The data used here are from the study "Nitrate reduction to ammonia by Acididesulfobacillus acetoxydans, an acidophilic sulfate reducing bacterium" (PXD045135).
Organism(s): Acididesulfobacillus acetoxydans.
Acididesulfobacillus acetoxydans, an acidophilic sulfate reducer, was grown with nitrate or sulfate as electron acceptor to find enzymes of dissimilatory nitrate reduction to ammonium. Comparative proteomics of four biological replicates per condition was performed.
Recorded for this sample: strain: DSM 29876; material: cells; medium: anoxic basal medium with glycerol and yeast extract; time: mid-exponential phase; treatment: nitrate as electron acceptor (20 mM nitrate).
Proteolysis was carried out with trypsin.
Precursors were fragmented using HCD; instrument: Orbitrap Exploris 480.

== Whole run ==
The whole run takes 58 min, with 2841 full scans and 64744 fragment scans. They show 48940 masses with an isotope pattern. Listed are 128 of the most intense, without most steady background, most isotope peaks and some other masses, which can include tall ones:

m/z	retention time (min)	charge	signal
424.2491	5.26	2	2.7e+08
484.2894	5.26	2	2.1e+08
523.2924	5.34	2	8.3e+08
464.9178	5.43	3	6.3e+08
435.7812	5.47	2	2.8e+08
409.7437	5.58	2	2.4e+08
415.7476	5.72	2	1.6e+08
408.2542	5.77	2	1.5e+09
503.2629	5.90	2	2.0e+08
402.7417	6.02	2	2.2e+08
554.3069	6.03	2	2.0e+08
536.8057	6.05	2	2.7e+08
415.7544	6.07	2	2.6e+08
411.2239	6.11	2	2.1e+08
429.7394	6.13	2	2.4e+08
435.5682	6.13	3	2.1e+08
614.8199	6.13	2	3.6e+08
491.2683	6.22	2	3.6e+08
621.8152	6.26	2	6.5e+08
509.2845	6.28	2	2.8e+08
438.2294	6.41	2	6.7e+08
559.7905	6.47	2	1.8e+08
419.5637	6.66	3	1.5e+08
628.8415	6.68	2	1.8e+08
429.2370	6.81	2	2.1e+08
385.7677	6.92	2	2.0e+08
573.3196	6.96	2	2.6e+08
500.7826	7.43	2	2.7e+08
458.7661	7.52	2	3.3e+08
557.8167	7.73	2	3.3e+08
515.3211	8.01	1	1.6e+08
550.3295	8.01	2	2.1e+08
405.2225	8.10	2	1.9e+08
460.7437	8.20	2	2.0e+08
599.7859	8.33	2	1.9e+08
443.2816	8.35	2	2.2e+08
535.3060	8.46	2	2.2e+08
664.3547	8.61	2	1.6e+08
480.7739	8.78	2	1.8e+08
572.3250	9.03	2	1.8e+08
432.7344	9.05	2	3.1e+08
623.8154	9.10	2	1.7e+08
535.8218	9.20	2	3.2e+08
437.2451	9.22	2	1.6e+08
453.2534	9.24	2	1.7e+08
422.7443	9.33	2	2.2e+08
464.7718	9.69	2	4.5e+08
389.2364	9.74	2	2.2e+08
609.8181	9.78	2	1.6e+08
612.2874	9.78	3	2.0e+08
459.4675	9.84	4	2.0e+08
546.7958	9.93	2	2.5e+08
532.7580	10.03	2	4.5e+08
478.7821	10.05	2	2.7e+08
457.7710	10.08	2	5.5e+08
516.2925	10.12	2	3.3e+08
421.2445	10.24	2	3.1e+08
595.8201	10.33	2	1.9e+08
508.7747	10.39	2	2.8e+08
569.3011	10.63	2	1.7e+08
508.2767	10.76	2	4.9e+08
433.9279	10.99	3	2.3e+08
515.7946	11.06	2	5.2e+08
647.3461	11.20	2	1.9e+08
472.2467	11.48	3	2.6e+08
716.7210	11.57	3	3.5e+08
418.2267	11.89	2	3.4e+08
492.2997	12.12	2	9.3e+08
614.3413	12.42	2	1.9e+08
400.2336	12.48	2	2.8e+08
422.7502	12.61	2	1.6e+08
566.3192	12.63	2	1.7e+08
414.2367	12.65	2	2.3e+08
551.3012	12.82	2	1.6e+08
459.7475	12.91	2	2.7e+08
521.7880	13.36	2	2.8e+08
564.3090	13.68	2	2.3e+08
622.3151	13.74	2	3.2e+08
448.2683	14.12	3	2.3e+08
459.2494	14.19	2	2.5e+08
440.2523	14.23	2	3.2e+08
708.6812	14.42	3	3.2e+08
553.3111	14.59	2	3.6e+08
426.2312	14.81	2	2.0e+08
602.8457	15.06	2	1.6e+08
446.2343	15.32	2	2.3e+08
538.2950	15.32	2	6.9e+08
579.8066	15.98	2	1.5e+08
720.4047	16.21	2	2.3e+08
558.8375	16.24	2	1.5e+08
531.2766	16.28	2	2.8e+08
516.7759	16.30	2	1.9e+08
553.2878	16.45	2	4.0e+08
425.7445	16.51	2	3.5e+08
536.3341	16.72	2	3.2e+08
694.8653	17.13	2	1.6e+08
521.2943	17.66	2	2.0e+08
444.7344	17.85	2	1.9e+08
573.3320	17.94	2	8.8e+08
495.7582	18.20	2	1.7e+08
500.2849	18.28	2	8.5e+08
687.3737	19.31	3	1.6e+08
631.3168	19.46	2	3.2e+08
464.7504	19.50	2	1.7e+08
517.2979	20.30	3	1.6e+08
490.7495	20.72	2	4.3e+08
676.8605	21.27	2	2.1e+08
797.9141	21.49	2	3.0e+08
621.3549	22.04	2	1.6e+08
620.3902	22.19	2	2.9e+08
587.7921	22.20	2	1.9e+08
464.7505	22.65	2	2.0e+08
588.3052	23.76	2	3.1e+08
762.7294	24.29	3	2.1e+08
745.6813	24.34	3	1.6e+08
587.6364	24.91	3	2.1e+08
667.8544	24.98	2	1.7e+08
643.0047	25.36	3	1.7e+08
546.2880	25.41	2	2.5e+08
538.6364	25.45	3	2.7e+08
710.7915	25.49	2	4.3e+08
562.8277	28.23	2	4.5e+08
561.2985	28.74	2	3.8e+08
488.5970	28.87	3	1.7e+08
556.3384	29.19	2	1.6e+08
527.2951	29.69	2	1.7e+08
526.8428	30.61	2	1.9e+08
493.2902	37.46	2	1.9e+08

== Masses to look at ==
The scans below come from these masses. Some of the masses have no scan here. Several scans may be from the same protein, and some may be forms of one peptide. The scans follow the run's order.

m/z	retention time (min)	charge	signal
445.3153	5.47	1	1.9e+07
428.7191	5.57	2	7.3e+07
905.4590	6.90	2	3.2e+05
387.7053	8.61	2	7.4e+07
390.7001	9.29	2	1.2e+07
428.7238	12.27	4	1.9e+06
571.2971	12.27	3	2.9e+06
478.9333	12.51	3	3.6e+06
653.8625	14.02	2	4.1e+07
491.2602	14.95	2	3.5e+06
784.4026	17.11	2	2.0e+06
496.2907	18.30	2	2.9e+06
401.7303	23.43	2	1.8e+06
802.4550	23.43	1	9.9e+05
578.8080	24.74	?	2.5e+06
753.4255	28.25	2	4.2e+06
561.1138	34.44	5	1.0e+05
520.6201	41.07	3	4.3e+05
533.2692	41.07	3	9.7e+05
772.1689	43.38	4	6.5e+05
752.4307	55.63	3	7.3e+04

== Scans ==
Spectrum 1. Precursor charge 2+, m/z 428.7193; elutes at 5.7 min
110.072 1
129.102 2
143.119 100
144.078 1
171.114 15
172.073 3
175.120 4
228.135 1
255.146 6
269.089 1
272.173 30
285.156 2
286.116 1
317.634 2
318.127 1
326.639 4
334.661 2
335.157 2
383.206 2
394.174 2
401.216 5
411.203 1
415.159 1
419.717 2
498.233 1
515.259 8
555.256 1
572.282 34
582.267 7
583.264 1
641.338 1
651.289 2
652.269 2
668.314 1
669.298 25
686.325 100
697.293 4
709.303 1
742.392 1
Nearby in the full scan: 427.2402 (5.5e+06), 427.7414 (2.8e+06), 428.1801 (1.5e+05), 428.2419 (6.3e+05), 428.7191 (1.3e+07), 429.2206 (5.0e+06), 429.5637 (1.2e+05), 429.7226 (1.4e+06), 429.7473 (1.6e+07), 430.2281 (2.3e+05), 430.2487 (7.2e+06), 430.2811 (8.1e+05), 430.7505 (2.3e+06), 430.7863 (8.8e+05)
Candidate: GINGNEPR, probability 0.99
Marked peaks:
110.072 1 n/a
129.102 2 n/a
143.119 100 a2
144.078 1 int(NG-CO)
171.114 15 b2
172.073 3 int(NG)
175.120 4 y1
228.135 1 int(IN)
255.146 6 y2-NH3
269.089 1 n/a
272.173 30 y2
285.156 2 b3
286.116 1 int(NGN)
317.634 2 n/a
318.127 1 n/a
326.639 4 n/a
334.661 2 y6-H2O 2+
335.157 2 y6-NH3 2+
383.206 2 y3-H2O
394.174 2 n/a
401.216 5 y3
411.203 1 n/a
415.159 1 int(NGNE)
419.717 2 precursor-H2O 2+
498.233 1 y4-NH3
515.259 8 y4
555.256 1 y5-NH3
572.282 34 y5
582.267 7 n/a
583.264 1 n/a
641.338 1 n/a
651.289 2 n/a
652.269 2 n/a
668.314 1 y6-H2O
669.298 25 y6-NH3
686.325 100 y6
697.293 4 n/a
709.303 1 n/a
742.392 1 n/a

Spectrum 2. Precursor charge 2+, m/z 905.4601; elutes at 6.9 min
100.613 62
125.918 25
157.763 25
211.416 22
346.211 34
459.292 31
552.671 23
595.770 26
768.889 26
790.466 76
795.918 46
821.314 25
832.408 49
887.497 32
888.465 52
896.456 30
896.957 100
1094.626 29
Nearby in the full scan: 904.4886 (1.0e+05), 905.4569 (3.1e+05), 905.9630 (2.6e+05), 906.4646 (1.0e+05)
Candidate: SDQQEQHKQLELAQK, probability 0.90
Marked peaks:
100.613 62 n/a
125.918 25 n/a
157.763 25 n/a
211.416 22 n/a
346.211 34 y3
459.292 31 y4
552.671 23 n/a
595.770 26 n/a
768.889 26 n/a
790.466 76 n/a
795.918 46 y13-NH3 2+
821.314 25 n/a
832.408 49 b14 2+
887.497 32 n/a
888.465 52 n/a
896.456 30 precursor-H2O 2+
896.957 100 precursor-NH3 2+
1094.626 29 y9

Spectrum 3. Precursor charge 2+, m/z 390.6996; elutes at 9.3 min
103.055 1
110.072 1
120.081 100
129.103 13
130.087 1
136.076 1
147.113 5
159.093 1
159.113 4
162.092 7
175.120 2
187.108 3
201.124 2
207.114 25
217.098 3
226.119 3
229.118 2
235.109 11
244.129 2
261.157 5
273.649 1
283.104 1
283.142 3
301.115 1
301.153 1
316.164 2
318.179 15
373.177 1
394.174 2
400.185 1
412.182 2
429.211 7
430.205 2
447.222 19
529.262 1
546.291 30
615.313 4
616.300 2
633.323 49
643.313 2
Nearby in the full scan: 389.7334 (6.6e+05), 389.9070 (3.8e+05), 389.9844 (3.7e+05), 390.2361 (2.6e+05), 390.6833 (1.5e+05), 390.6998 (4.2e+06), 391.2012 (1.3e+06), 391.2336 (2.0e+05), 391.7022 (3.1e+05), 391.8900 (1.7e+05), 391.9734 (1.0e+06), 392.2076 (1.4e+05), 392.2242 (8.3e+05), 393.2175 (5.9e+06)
Candidate: FSVEGNK, probability 0.99
Marked peaks:
103.055 1 n/a
110.072 1 n/a
120.081 100 imm(F)
129.103 13 y1-H2O
130.087 1 y1-NH3
136.076 1 n/a
147.113 5 y1
159.093 1 n/a
159.113 4 int(SV-CO)
162.092 7 n/a
175.120 2 n/a
187.108 3 int(SV)
201.124 2 int(VE-CO)
207.114 25 a2
217.098 3 b2-H2O
226.119 3 n/a
229.118 2 int(VE)
235.109 11 b2
244.129 2 y2-NH3
261.157 5 y2
273.649 1 y5 2+
283.104 1 int(EGN-H2O)
283.142 3 n/a
301.115 1 int(EGN)
301.153 1 y3-NH3
316.164 2 b3-H2O
318.179 15 y3
373.177 1 n/a
394.174 2 n/a
400.185 1 int(VEGN)
412.182 2 n/a
429.211 7 y4-H2O
430.205 2 n/a
447.222 19 y4
529.262 1 y5-NH3
546.291 30 y5
615.313 4 y6-H2O
616.300 2 y6-NH3
633.323 49 y6
643.313 2 n/a

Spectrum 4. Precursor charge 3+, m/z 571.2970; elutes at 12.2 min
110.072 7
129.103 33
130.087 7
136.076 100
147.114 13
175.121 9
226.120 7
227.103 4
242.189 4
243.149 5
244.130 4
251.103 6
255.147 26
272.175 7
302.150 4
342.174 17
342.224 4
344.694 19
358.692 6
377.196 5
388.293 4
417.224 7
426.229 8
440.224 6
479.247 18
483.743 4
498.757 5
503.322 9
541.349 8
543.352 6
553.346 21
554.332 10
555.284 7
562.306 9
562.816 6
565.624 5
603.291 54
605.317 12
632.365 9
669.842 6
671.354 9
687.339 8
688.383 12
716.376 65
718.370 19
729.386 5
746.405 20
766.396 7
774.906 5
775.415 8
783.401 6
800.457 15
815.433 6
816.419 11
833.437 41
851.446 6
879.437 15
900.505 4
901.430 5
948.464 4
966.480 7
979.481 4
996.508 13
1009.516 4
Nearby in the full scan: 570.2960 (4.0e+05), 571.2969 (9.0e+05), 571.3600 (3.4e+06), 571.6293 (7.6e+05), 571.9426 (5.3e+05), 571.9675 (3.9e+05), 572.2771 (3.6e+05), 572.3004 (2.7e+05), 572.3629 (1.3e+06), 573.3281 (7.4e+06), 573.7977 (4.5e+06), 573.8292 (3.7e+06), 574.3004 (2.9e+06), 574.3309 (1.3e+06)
Candidate: YGRPEIYSNEDKIK, probability 0.99
Marked peaks:
110.072 7 n/a
129.103 33 y1-H2O
130.087 7 y1-NH3
136.076 100 imm(Y)
147.114 13 y1
175.121 9 n/a
226.120 7 n/a
227.103 4 int(PE)
242.189 4 y2-H2O
243.149 5 n/a
244.130 4 int(DK)
251.103 6 int(YS)
255.147 26 n/a
272.175 7 n/a
302.150 4 b5 2+
342.174 17 n/a
342.224 4 n/a
344.694 19 n/a
358.692 6 b6 2+
377.196 5 b3
388.293 4 y3
417.224 7 y7 2+
426.229 8 n/a
440.224 6 b7 2+
479.247 18 n/a
483.743 4 b8 2+
498.757 5 y8 2+
503.322 9 y4
541.349 8 n/a
543.352 6 n/a
553.346 21 n/a
554.332 10 n/a
555.284 7 n/a
562.306 9 n/a
562.816 6 n/a
565.624 5 precursor-NH3 3+
603.291 54 b5
605.317 12 n/a
632.365 9 y5
669.842 6 n/a
671.354 9 n/a
687.339 8 n/a
688.383 12 a6
716.376 65 b6
718.370 19 n/a
729.386 5 y6-NH3
746.405 20 y6
766.396 7 y13-NH3 2+
774.906 5 y13 2+
775.415 8 n/a
783.401 6 n/a
800.457 15 n/a
815.433 6 y7-H2O
816.419 11 y7-NH3
833.437 41 y7
851.446 6 a7
879.437 15 b7
900.505 4 n/a
901.430 5 n/a
948.464 4 b8-H2O
966.480 7 b8
979.481 4 y8-NH3
996.508 13 y8
1009.516 4 n/a

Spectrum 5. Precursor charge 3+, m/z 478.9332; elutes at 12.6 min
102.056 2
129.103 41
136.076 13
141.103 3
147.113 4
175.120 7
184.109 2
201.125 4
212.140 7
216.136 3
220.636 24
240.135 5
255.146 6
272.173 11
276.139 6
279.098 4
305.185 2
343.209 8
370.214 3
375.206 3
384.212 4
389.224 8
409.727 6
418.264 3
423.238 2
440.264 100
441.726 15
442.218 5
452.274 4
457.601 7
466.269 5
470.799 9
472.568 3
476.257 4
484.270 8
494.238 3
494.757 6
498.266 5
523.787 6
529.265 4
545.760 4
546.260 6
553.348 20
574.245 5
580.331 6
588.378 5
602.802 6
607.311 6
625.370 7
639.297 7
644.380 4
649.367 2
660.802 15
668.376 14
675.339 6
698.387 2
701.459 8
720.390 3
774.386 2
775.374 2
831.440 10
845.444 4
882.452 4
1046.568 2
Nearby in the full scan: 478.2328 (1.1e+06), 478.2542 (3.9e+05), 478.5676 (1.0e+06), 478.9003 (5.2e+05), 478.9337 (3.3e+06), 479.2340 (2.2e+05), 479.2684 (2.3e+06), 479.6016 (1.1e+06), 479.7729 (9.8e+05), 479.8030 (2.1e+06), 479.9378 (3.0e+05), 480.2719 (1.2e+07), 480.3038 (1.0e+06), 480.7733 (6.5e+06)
Candidate: M[Oxidation]KISKYDLPAPR, probability 0.99
Marked peaks:
102.056 2 n/a
129.103 41 n/a
136.076 13 imm(Y)
141.103 3 n/a
147.113 4 n/a
175.120 7 y1
184.109 2 n/a
201.125 4 int(IS)
212.140 7 b2-CH4SO
216.136 3 int(SK)
220.636 24 y4 2+
240.135 5 n/a
255.146 6 y2-NH3
272.173 11 y2
276.139 6 b2
279.098 4 int(YD)
305.185 2 n/a
343.209 8 y3
370.214 3 n/a
375.206 3 b6-H2O 2+
384.212 4 b6 2+
389.224 8 b3
409.727 6 n/a
418.264 3 n/a
423.238 2 y4-NH3
440.264 100 y4
441.726 15 b7 2+
442.218 5 n/a
452.274 4 n/a
457.601 7 precursor-CH4SO 3+
466.269 5 n/a
470.799 9 n/a
472.568 3 n/a
476.257 4 b4
484.270 8 n/a
494.238 3 n/a
494.757 6 n/a
498.266 5 b8 2+
523.787 6 y9 2+
529.265 4 n/a
545.760 4 n/a
546.260 6 n/a
553.348 20 y5
574.245 5 n/a
580.331 6 y10 2+
588.378 5 n/a
602.802 6 n/a
607.311 6 n/a
625.370 7 n/a
639.297 7 n/a
644.380 4 y11 2+
649.367 2 n/a
660.802 15 n/a
668.376 14 y6
675.339 6 n/a
698.387 2 n/a
701.459 8 n/a
720.390 3 n/a
774.386 2 n/a
775.374 2 n/a
831.440 10 y7
845.444 4 n/a
882.452 4 b7
1046.568 2 y9

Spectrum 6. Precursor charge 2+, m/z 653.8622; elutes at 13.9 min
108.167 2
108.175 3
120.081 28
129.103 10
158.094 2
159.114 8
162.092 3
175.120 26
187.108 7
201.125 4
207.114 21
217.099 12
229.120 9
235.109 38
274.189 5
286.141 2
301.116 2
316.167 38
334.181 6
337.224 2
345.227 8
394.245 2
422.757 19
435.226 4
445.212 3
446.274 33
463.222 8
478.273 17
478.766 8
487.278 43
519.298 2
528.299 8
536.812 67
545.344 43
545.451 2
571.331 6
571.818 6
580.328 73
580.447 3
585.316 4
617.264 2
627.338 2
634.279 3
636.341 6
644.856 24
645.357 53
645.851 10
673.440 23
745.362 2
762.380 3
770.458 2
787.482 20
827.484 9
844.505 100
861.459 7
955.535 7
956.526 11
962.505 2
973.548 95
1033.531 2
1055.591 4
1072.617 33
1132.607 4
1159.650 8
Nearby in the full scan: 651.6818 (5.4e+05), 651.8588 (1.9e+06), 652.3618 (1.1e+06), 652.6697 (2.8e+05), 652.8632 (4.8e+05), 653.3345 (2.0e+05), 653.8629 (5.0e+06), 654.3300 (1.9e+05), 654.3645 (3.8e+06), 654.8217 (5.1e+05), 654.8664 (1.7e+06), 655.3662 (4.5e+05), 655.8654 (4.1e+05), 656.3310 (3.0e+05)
Compared with scan 3, the neutral mass is about 526.33 Da heavier. The peaks in common include scan 3's b2. Shifted by that mass: scan 3's y1 to 673.440 (y6 here), y2 to 787.482 (y7 here), y3 to 844.505 (y8 here), y4 to 973.548 (y9 here), y5 to 1072.617 (y10 here).
Candidate: FSVEGNKVTAVR, probability 0.99
Marked peaks:
108.167 2 n/a
108.175 3 n/a
120.081 28 imm(F)
129.103 10 n/a
158.094 2 y1-NH3
159.114 8 int(SV-CO)
162.092 3 n/a
175.120 26 y1
187.108 7 int(SV)
201.125 4 int(VT)
207.114 21 a2
217.099 12 b2-H2O
229.120 9 int(VE)
235.109 38 b2
274.189 5 y2
286.141 2 int(VEG)
301.116 2 int(EGN)
316.167 38 b3-H2O
334.181 6 b3
337.224 2 y6 2+
345.227 8 y3
394.245 2 y7 2+
422.757 19 y8 2+
435.226 4 a4
445.212 3 b4-H2O
446.274 33 y4
463.222 8 b4
478.273 17 y9-H2O 2+
478.766 8 y9-NH3 2+
487.278 43 y9 2+
519.298 2 n/a
528.299 8 y10-NH3 2+
536.812 67 y10 2+
545.344 43 y5
545.451 2 n/a
571.331 6 n/a
571.818 6 y11-NH3 2+
580.328 73 y11 2+
580.447 3 n/a
585.316 4 n/a
617.264 2 b6-NH3
627.338 2 n/a
634.279 3 n/a
636.341 6 n/a
644.856 24 precursor-H2O 2+
645.357 53 n/a
645.851 10 n/a
673.440 23 y6
745.362 2 b7-NH3
762.380 3 b7
770.458 2 y7-NH3
787.482 20 y7
827.484 9 y8-NH3
844.505 100 y8
861.459 7 b8
955.535 7 y9-H2O
956.526 11 y9-NH3
962.505 2 b9
973.548 95 y9
1033.531 2 b10
1055.591 4 y10-NH3
1072.617 33 y10
1132.607 4 b11
1159.650 8 y11

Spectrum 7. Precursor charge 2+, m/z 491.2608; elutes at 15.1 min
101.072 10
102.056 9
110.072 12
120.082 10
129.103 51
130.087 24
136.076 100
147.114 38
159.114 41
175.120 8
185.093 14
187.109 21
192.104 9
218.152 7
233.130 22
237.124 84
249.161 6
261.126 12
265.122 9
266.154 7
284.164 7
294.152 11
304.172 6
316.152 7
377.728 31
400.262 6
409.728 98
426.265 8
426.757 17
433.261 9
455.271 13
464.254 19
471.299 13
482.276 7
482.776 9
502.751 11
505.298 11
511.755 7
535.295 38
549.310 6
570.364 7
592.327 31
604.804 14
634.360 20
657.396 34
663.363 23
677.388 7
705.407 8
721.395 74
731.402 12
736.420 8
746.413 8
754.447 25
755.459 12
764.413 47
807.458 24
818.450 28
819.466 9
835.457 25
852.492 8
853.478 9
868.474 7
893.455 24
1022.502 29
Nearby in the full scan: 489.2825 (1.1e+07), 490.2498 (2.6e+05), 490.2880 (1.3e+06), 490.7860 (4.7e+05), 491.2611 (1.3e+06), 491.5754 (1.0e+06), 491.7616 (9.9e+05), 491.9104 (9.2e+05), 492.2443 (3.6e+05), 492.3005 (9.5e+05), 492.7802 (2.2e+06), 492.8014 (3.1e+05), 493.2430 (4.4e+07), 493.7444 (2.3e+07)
Candidate: YPSVAGIM[Oxidation]K, probability 0.99
Marked peaks:
101.072 10 n/a
102.056 9 n/a
110.072 12 n/a
120.082 10 n/a
129.103 51 y1-H2O
130.087 24 y1-NH3
136.076 100 imm(Y)
147.114 38 y1
159.114 41 n/a
175.120 8 n/a
185.093 14 n/a
187.109 21 n/a
192.104 9 n/a
218.152 7 n/a
233.130 22 a2
237.124 84 n/a
249.161 6 n/a
261.126 12 b2
265.122 9 n/a
266.154 7 int(PSV-H2O)
284.164 7 int(PSV)
294.152 11 y2
304.172 6 n/a
316.152 7 n/a
377.728 31 y8-CH4SO 2+
400.262 6 n/a
409.728 98 y8 2+
426.265 8 n/a
426.757 17 n/a
433.261 9 n/a
455.271 13 n/a
464.254 19 y4
471.299 13 y5-CH4SO
482.276 7 n/a
482.776 9 n/a
502.751 11 n/a
505.298 11 n/a
511.755 7 n/a
535.295 38 y5
549.310 6 n/a
570.364 7 y6-CH4SO
592.327 31 n/a
604.804 14 n/a
634.360 20 y6
657.396 34 y7-CH4SO
663.363 23 n/a
677.388 7 n/a
705.407 8 n/a
721.395 74 y7
731.402 12 n/a
736.420 8 n/a
746.413 8 n/a
754.447 25 y8-CH4SO
755.459 12 n/a
764.413 47 n/a
807.458 24 n/a
818.450 28 y8
819.466 9 n/a
835.457 25 n/a
852.492 8 n/a
853.478 9 n/a
868.474 7 n/a
893.455 24 n/a
1022.502 29 n/a
Probable co-eluting peptide: TYSVEETASAMRK/3 at m/z 491.58, with 265.122: b2; 505.298: y4; 592.327: y5; 663.363: y6; 764.413: y7; 893.455: y8; 1022.502: y9

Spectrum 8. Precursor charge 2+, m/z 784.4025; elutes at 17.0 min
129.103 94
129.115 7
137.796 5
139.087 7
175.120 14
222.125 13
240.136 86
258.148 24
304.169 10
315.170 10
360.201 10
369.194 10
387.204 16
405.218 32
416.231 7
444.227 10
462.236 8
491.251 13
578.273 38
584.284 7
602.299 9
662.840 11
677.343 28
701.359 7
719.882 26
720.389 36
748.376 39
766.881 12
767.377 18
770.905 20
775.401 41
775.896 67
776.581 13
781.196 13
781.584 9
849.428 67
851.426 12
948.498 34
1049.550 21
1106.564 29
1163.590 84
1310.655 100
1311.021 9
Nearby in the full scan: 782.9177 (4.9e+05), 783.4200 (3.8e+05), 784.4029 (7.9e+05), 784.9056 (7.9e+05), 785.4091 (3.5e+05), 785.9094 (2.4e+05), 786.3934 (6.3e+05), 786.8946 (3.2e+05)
Candidate: EKFGGTVTAVSMGGAR, probability 0.99
Marked peaks:
129.103 94 n/a
129.115 7 imm(R)
137.796 5 n/a
139.087 7 n/a
175.120 14 y1
222.125 13 n/a
240.136 86 b2-H2O
258.148 24 b2
304.169 10 n/a
315.170 10 int(GGTV)
360.201 10 y4
369.194 10 n/a
387.204 16 b3-H2O
405.218 32 b3
416.231 7 n/a
444.227 10 b4-H2O
462.236 8 b4
491.251 13 n/a
578.273 38 y6
584.284 7 n/a
602.299 9 b6-H2O
662.840 11 n/a
677.343 28 y7
701.359 7 b7-H2O
719.882 26 y15 2+
720.389 36 y15 2+ M+1
748.376 39 y8
766.881 12 n/a
767.377 18 n/a
770.905 20 n/a
775.401 41 precursor-H2O 2+
775.896 67 precursor-NH3 2+
776.581 13 n/a
781.196 13 n/a
781.584 9 n/a
849.428 67 y9
851.426 12 n/a
948.498 34 y10
1049.550 21 y11
1106.564 29 y12
1163.590 84 y13
1310.655 100 y14
1311.021 9 n/a

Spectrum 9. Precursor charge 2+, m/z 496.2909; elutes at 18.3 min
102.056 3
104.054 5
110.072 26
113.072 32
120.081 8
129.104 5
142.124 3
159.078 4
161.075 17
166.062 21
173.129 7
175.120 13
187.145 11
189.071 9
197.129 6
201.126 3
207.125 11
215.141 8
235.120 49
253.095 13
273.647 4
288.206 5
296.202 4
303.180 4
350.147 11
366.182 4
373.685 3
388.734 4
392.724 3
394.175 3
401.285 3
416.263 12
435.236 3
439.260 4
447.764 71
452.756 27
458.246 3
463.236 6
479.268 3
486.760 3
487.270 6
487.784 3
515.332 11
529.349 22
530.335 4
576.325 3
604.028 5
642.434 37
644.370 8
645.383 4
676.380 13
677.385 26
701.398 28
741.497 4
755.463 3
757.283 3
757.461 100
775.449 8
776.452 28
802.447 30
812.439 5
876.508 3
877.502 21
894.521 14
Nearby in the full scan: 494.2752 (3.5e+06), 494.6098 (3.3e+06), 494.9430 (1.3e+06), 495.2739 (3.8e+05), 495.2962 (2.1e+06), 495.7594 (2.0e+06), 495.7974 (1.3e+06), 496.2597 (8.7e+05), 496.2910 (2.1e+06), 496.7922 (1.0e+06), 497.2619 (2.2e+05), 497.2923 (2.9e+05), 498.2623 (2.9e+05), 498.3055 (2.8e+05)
Candidate: PHDIILAGR, probability 0.99
Marked peaks:
102.056 3 n/a
104.054 5 n/a
110.072 26 imm(H)
113.072 32 n/a
120.081 8 n/a
129.104 5 n/a
142.124 3 n/a
159.078 4 n/a
161.075 17 n/a
166.062 21 n/a
173.129 7 n/a
175.120 13 y1
187.145 11 n/a
189.071 9 n/a
197.129 6 n/a
201.126 3 n/a
207.125 11 a2
215.141 8 n/a
235.120 49 b2
253.095 13 int(HD)
273.647 4 n/a
288.206 5 n/a
296.202 4 n/a
303.180 4 y3
350.147 11 b3
366.182 4 n/a
373.685 3 n/a
388.734 4 n/a
392.724 3 n/a
394.175 3 n/a
401.285 3 n/a
416.263 12 y4
435.236 3 a4
439.260 4 n/a
447.764 71 y8 2+
452.756 27 n/a
458.246 3 n/a
463.236 6 b4
479.268 3 n/a
486.760 3 n/a
487.270 6 n/a
487.784 3 n/a
515.332 11 n/a
529.349 22 y5
530.335 4 n/a
576.325 3 n/a
604.028 5 n/a
642.434 37 y6
644.370 8 n/a
645.383 4 n/a
676.380 13 n/a
677.385 26 n/a
701.398 28 n/a
741.497 4 n/a
755.463 3 n/a
757.283 3 n/a
757.461 100 y7
775.449 8 n/a
776.452 28 n/a
802.447 30 n/a
812.439 5 n/a
876.508 3 y8-H2O
877.502 21 y8-NH3
894.521 14 y8

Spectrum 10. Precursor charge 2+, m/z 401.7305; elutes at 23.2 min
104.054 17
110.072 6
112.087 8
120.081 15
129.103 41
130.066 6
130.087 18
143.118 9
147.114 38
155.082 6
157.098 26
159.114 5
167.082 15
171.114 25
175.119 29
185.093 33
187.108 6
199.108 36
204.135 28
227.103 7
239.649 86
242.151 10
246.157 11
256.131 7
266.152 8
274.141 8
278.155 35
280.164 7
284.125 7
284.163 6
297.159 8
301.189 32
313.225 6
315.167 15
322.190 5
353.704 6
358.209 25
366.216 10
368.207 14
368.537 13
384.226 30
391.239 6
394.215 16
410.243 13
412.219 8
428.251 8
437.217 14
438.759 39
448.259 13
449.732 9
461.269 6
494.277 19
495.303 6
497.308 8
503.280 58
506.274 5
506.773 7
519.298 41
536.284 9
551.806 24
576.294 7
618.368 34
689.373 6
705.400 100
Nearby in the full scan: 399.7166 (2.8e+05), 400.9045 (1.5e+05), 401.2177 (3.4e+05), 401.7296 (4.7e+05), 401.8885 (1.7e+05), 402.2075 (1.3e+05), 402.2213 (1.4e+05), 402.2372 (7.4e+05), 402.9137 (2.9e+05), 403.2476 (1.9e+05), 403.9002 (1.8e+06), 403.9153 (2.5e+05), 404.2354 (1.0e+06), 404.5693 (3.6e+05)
Candidate: PSVAGIMK, probability 0.99
Marked peaks:
104.054 17 imm(M)
110.072 6 n/a
112.087 8 n/a
120.081 15 n/a
129.103 41 y1-H2O
130.066 6 n/a
130.087 18 y1-NH3
143.118 9 n/a
147.114 38 y1
155.082 6 n/a
157.098 26 a2
159.114 5 n/a
167.082 15 b2-H2O
171.114 25 n/a
175.119 29 n/a
185.093 33 b2
187.108 6 n/a
199.108 36 n/a
204.135 28 n/a
227.103 7 n/a
239.649 86 n/a
242.151 10 int(AGI)
246.157 11 n/a
256.131 7 n/a
266.152 8 b3-H2O
274.141 8 n/a
278.155 35 y2
280.164 7 n/a
284.125 7 n/a
284.163 6 b3
297.159 8 n/a
301.189 32 n/a
313.225 6 n/a
315.167 15 int(SVAG)
322.190 5 n/a
353.704 6 n/a
358.209 25 n/a
366.216 10 n/a
368.207 14 n/a
368.537 13 n/a
384.226 30 a5
391.239 6 y3
394.215 16 n/a
410.243 13 n/a
412.219 8 b5
428.251 8 n/a
437.217 14 n/a
438.759 39 n/a
448.259 13 y4
449.732 9 n/a
461.269 6 n/a
494.277 19 n/a
495.303 6 n/a
497.308 8 n/a
503.280 58 n/a
506.274 5 n/a
506.773 7 n/a
519.298 41 y5
536.284 9 n/a
551.806 24 n/a
576.294 7 n/a
618.368 34 y6
689.373 6 n/a
705.400 100 y7

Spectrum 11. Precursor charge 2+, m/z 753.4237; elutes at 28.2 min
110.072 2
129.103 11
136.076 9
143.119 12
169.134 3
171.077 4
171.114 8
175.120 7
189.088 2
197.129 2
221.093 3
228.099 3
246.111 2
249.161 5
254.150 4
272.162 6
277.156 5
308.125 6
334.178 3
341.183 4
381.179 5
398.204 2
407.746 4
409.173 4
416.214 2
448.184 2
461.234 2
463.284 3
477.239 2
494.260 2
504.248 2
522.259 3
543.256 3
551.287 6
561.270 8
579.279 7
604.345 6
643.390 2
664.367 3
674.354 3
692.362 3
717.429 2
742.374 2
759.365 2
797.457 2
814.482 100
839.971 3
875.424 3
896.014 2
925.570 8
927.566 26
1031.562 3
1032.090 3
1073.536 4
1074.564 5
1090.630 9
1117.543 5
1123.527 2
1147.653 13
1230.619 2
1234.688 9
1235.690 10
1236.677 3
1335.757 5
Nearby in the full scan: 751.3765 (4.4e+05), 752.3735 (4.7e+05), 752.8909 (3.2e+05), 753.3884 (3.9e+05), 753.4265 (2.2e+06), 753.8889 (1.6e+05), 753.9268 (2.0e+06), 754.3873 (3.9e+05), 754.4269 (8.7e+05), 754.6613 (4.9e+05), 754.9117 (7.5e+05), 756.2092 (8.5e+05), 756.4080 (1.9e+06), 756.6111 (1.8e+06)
Candidate: GITSGYLPLSATAVR, probability 0.99
Marked peaks:
110.072 2 n/a
129.103 11 n/a
136.076 9 imm(Y)
143.119 12 a2
169.134 3 n/a
171.077 4 int(TS-H2O)
171.114 8 b2
175.120 7 y1
189.088 2 int(TS)
197.129 2 n/a
221.093 3 int(GY)
228.099 3 int(TSG-H2O)
246.111 2 int(TSG)
249.161 5 int(YL-CO)
254.150 4 b3-H2O
272.162 6 b3
277.156 5 int(YL)
308.125 6 int(SGY)
334.178 3 int(GYL)
341.183 4 b4-H2O
381.179 5 n/a
398.204 2 b5-H2O
407.746 4 y8 2+
409.173 4 int(TSGY)
416.214 2 b5
448.184 2 n/a
461.234 2 n/a
463.284 3 n/a
477.239 2 n/a
494.260 2 n/a
504.248 2 n/a
522.259 3 n/a
543.256 3 n/a
551.287 6 a6
561.270 8 b6-H2O
579.279 7 b6
604.345 6 y6
643.390 2 n/a
664.367 3 a7
674.354 3 b7-H2O
692.362 3 b7
717.429 2 y7
742.374 2 n/a
759.365 2 n/a
797.457 2 y8-NH3
814.482 100 y8
839.971 3 n/a
875.424 3 n/a
896.014 2 n/a
925.570 8 n/a
927.566 26 y9
1031.562 3 n/a
1032.090 3 n/a
1073.536 4 n/a
1074.564 5 n/a
1090.630 9 y10
1117.543 5 n/a
1123.527 2 n/a
1147.653 13 y11
1230.619 2 n/a
1234.688 9 y12
1235.690 10 y12 M+1
1236.677 3 n/a
1335.757 5 n/a

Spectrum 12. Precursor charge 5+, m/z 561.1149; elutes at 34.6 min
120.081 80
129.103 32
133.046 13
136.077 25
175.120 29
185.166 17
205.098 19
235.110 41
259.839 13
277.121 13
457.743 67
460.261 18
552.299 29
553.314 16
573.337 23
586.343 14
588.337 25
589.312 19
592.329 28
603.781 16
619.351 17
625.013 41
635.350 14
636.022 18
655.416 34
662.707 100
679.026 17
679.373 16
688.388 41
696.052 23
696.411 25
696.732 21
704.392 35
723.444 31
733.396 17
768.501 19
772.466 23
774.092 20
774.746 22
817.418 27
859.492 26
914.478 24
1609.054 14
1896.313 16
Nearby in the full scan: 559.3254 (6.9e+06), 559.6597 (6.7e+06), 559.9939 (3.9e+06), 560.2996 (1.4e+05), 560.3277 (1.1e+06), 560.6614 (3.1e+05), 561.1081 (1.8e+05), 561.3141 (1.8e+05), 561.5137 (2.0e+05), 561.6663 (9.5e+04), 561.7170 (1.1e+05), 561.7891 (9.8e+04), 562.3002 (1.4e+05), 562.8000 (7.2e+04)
Candidate: not identified

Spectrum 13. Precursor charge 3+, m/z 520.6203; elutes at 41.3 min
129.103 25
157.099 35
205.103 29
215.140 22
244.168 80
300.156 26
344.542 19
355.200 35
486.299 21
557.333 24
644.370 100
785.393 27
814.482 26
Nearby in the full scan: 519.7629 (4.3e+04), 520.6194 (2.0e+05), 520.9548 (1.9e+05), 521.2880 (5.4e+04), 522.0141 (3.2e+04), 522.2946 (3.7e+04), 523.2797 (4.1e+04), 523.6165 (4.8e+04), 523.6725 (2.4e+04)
Candidate: TMTLADLGLSALEPK, probability 0.90
Marked peaks:
129.103 25 y1-H2O
157.099 35 n/a
205.103 29 a2
215.140 22 int(TL)
244.168 80 y2
300.156 26 n/a
344.542 19 n/a
355.200 35 y3-H2O
486.299 21 y4
557.333 24 y5
644.370 100 y6
785.393 27 b8-H2O
814.482 26 y8

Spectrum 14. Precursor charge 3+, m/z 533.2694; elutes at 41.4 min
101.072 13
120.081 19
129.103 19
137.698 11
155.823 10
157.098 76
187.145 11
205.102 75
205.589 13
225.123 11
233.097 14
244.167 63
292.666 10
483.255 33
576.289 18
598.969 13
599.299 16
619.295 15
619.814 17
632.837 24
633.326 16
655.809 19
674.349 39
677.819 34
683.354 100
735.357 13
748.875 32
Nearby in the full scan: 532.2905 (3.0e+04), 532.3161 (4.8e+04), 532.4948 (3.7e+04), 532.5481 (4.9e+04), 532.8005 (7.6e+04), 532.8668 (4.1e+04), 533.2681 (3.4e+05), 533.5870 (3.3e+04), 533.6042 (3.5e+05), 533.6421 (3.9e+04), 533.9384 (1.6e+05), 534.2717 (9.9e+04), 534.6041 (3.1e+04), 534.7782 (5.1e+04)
Candidate: TMTLADLGLSALEPK + a calcium ion in place of two protons (+37.947 Da) (site open), probability 0.40; none of these, probability 0.60
Marked peaks:
101.072 13 n/a
120.081 19 n/a
129.103 19 y1-H2O
137.698 11 n/a
155.823 10 n/a
157.098 76 n/a
187.145 11 n/a
205.102 75 a2
205.589 13 n/a
225.123 11 n/a
233.097 14 b2
244.167 63 y2
292.666 10 n/a
483.255 33 y9 2+
576.289 18 y11 2+
598.969 13 n/a
599.299 16 n/a
619.295 15 n/a
619.814 17 n/a
632.837 24 y12 2+
633.326 16 n/a
655.809 19 n/a
674.349 39 y13-H2O 2+
677.819 34 n/a
683.354 100 y13 2+
735.357 13 n/a
748.875 32 y14 2+

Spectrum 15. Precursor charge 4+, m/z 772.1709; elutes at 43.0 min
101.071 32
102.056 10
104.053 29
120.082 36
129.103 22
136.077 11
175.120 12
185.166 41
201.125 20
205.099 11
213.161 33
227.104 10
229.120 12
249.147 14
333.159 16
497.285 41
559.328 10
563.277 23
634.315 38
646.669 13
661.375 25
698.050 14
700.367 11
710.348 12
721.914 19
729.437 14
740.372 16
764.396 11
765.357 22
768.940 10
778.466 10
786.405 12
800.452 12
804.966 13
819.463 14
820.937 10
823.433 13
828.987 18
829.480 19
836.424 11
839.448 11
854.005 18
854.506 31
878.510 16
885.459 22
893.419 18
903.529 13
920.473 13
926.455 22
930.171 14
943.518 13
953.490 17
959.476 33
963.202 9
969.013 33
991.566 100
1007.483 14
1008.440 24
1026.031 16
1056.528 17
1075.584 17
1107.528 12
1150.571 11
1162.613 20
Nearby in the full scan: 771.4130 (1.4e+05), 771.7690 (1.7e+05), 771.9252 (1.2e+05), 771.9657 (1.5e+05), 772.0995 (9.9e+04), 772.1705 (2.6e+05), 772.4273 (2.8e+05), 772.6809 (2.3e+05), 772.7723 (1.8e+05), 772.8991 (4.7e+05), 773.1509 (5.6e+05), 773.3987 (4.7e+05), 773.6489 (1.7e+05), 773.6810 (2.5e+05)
Candidate: IDPNGVNLIVNPYDEFALEEGIRLKEK, probability 0.60; none of these, probability 0.40
Marked peaks:
101.071 32 n/a
102.056 10 imm(E)
104.053 29 n/a
120.082 36 imm(F)
129.103 22 y1-H2O
136.077 11 imm(Y)
175.120 12 n/a
185.166 41 n/a
201.125 20 a2
205.099 11 n/a
213.161 33 n/a
227.104 10 n/a
229.120 12 b2
249.147 14 n/a
333.159 16 n/a
497.285 41 n/a
559.328 10 n/a
563.277 23 n/a
634.315 38 n/a
646.669 13 n/a
661.375 25 n/a
698.050 14 n/a
700.367 11 n/a
710.348 12 b7
721.914 19 n/a
729.437 14 n/a
740.372 16 n/a
764.396 11 n/a
765.357 22 n/a
768.940 10 n/a
778.466 10 n/a
786.405 12 n/a
800.452 12 n/a
804.966 13 n/a
819.463 14 n/a
820.937 10 n/a
823.433 13 b8
828.987 18 n/a
829.480 19 n/a
836.424 11 n/a
839.448 11 n/a
854.005 18 n/a
854.506 31 n/a
878.510 16 n/a
885.459 22 n/a
893.419 18 n/a
903.529 13 n/a
920.473 13 y15 2+
926.455 22 n/a
930.171 14 n/a
943.518 13 n/a
953.490 17 n/a
959.476 33 n/a
963.202 9 n/a
969.013 33 y16 2+
991.566 100 n/a
1007.483 14 n/a
1008.440 24 n/a
1026.031 16 y17 2+
1056.528 17 n/a
1075.584 17 n/a
1107.528 12 n/a
1150.571 11 n/a
1162.613 20 n/a
Probable co-eluting peptide: IVVAYDKTGKPITTHDLEVDGAMAAWMR/4 at m/z 772.90, with 175.120: y1; 213.161: b2; 563.277: y4; 634.315: y5; 765.357: y6; 893.419: y8; 1008.440: y9

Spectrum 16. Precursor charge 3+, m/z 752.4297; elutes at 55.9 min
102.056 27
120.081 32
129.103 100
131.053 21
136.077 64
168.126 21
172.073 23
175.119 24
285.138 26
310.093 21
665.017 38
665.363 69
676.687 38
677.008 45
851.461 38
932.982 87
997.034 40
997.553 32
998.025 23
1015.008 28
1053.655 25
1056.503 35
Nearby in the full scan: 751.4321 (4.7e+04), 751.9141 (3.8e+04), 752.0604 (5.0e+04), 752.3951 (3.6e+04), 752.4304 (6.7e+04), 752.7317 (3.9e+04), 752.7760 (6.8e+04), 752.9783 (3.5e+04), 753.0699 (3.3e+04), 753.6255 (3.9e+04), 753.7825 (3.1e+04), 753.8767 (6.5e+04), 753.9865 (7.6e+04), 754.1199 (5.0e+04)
Candidate: no peptide assigned

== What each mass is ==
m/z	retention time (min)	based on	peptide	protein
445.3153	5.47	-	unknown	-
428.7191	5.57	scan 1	GINGNEPR	Electron transfer flavoprotein subunit beta (A0A8S0X370)
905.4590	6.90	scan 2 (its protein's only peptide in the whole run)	SDQQEQHKQLELAQK	Stage III sporulation protein AB (Spore_III_AB) (A0A8S0W8W2) (rests on one peptide)
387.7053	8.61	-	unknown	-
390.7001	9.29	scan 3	FSVEGNK	Electron transfer flavoprotein subunit beta (A0A8S0X370)
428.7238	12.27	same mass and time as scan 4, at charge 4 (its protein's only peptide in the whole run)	YGRPEIYSNEDKIK	Endonuclease, Uma2 (Restriction endonuclease fold) (A0A8S0XAX1) (rests on one peptide)
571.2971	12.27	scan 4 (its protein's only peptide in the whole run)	YGRPEIYSNEDKIK	Endonuclease, Uma2 (Restriction endonuclease fold) (A0A8S0XAX1) (rests on one peptide)
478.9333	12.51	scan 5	M[Oxidation]KISKYDLPAPR	Electron transfer flavoprotein subunit beta (A0A8S0X370)
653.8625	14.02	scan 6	FSVEGNKVTAVR	Electron transfer flavoprotein subunit beta (A0A8S0X370)
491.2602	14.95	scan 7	YPSVAGIM[Oxidation]K	Electron transfer flavoprotein subunit beta (A0A8S0X370)
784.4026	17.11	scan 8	EKFGGTVTAVSMGGAR	Electron transfer flavoprotein subunit beta (A0A8S0X370)
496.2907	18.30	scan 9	PHDIILAGR	Electron transfer flavoprotein subunit beta (A0A8S0X370)
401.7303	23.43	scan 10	PSVAGIMK	Electron transfer flavoprotein subunit beta (A0A8S0X370)
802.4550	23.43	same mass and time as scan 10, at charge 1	PSVAGIMK	Electron transfer flavoprotein subunit beta (A0A8S0X370)
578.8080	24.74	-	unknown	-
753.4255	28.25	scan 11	GITSGYLPLSATAVR	Aminotransferase class-III (A0A8S0XVT4)
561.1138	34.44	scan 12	unknown	-
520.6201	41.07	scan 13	TMTLADLGLSALEPK	Electron transfer flavoprotein subunit beta (A0A8S0X370)
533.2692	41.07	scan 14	TMTLADLGLSALEPK with a calcium ion in place of two protons (+37.947 Da); the site is not settled (only a guess)	Electron transfer flavoprotein subunit beta (A0A8S0X370), if the peptide is right
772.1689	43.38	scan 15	IDPNGVNLIVNPYDEFALEEGIRLKEK (uncertain)	Electron transfer flavoprotein subunit beta (A0A8S0X370), if the peptide is right
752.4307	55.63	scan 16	unknown	-

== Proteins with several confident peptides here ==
- Scans 1, 3, 5, 6, 7, 8, 9, 10 and 13: 9 peptides of Electron transfer flavoprotein subunit beta (DEACI_0459, A0A8S0X370). These scans cover residues 50-65, 109-117, 146-157, 179-195 and 203-229 of its 257 residues. Scans 14 and 15 may belong here too.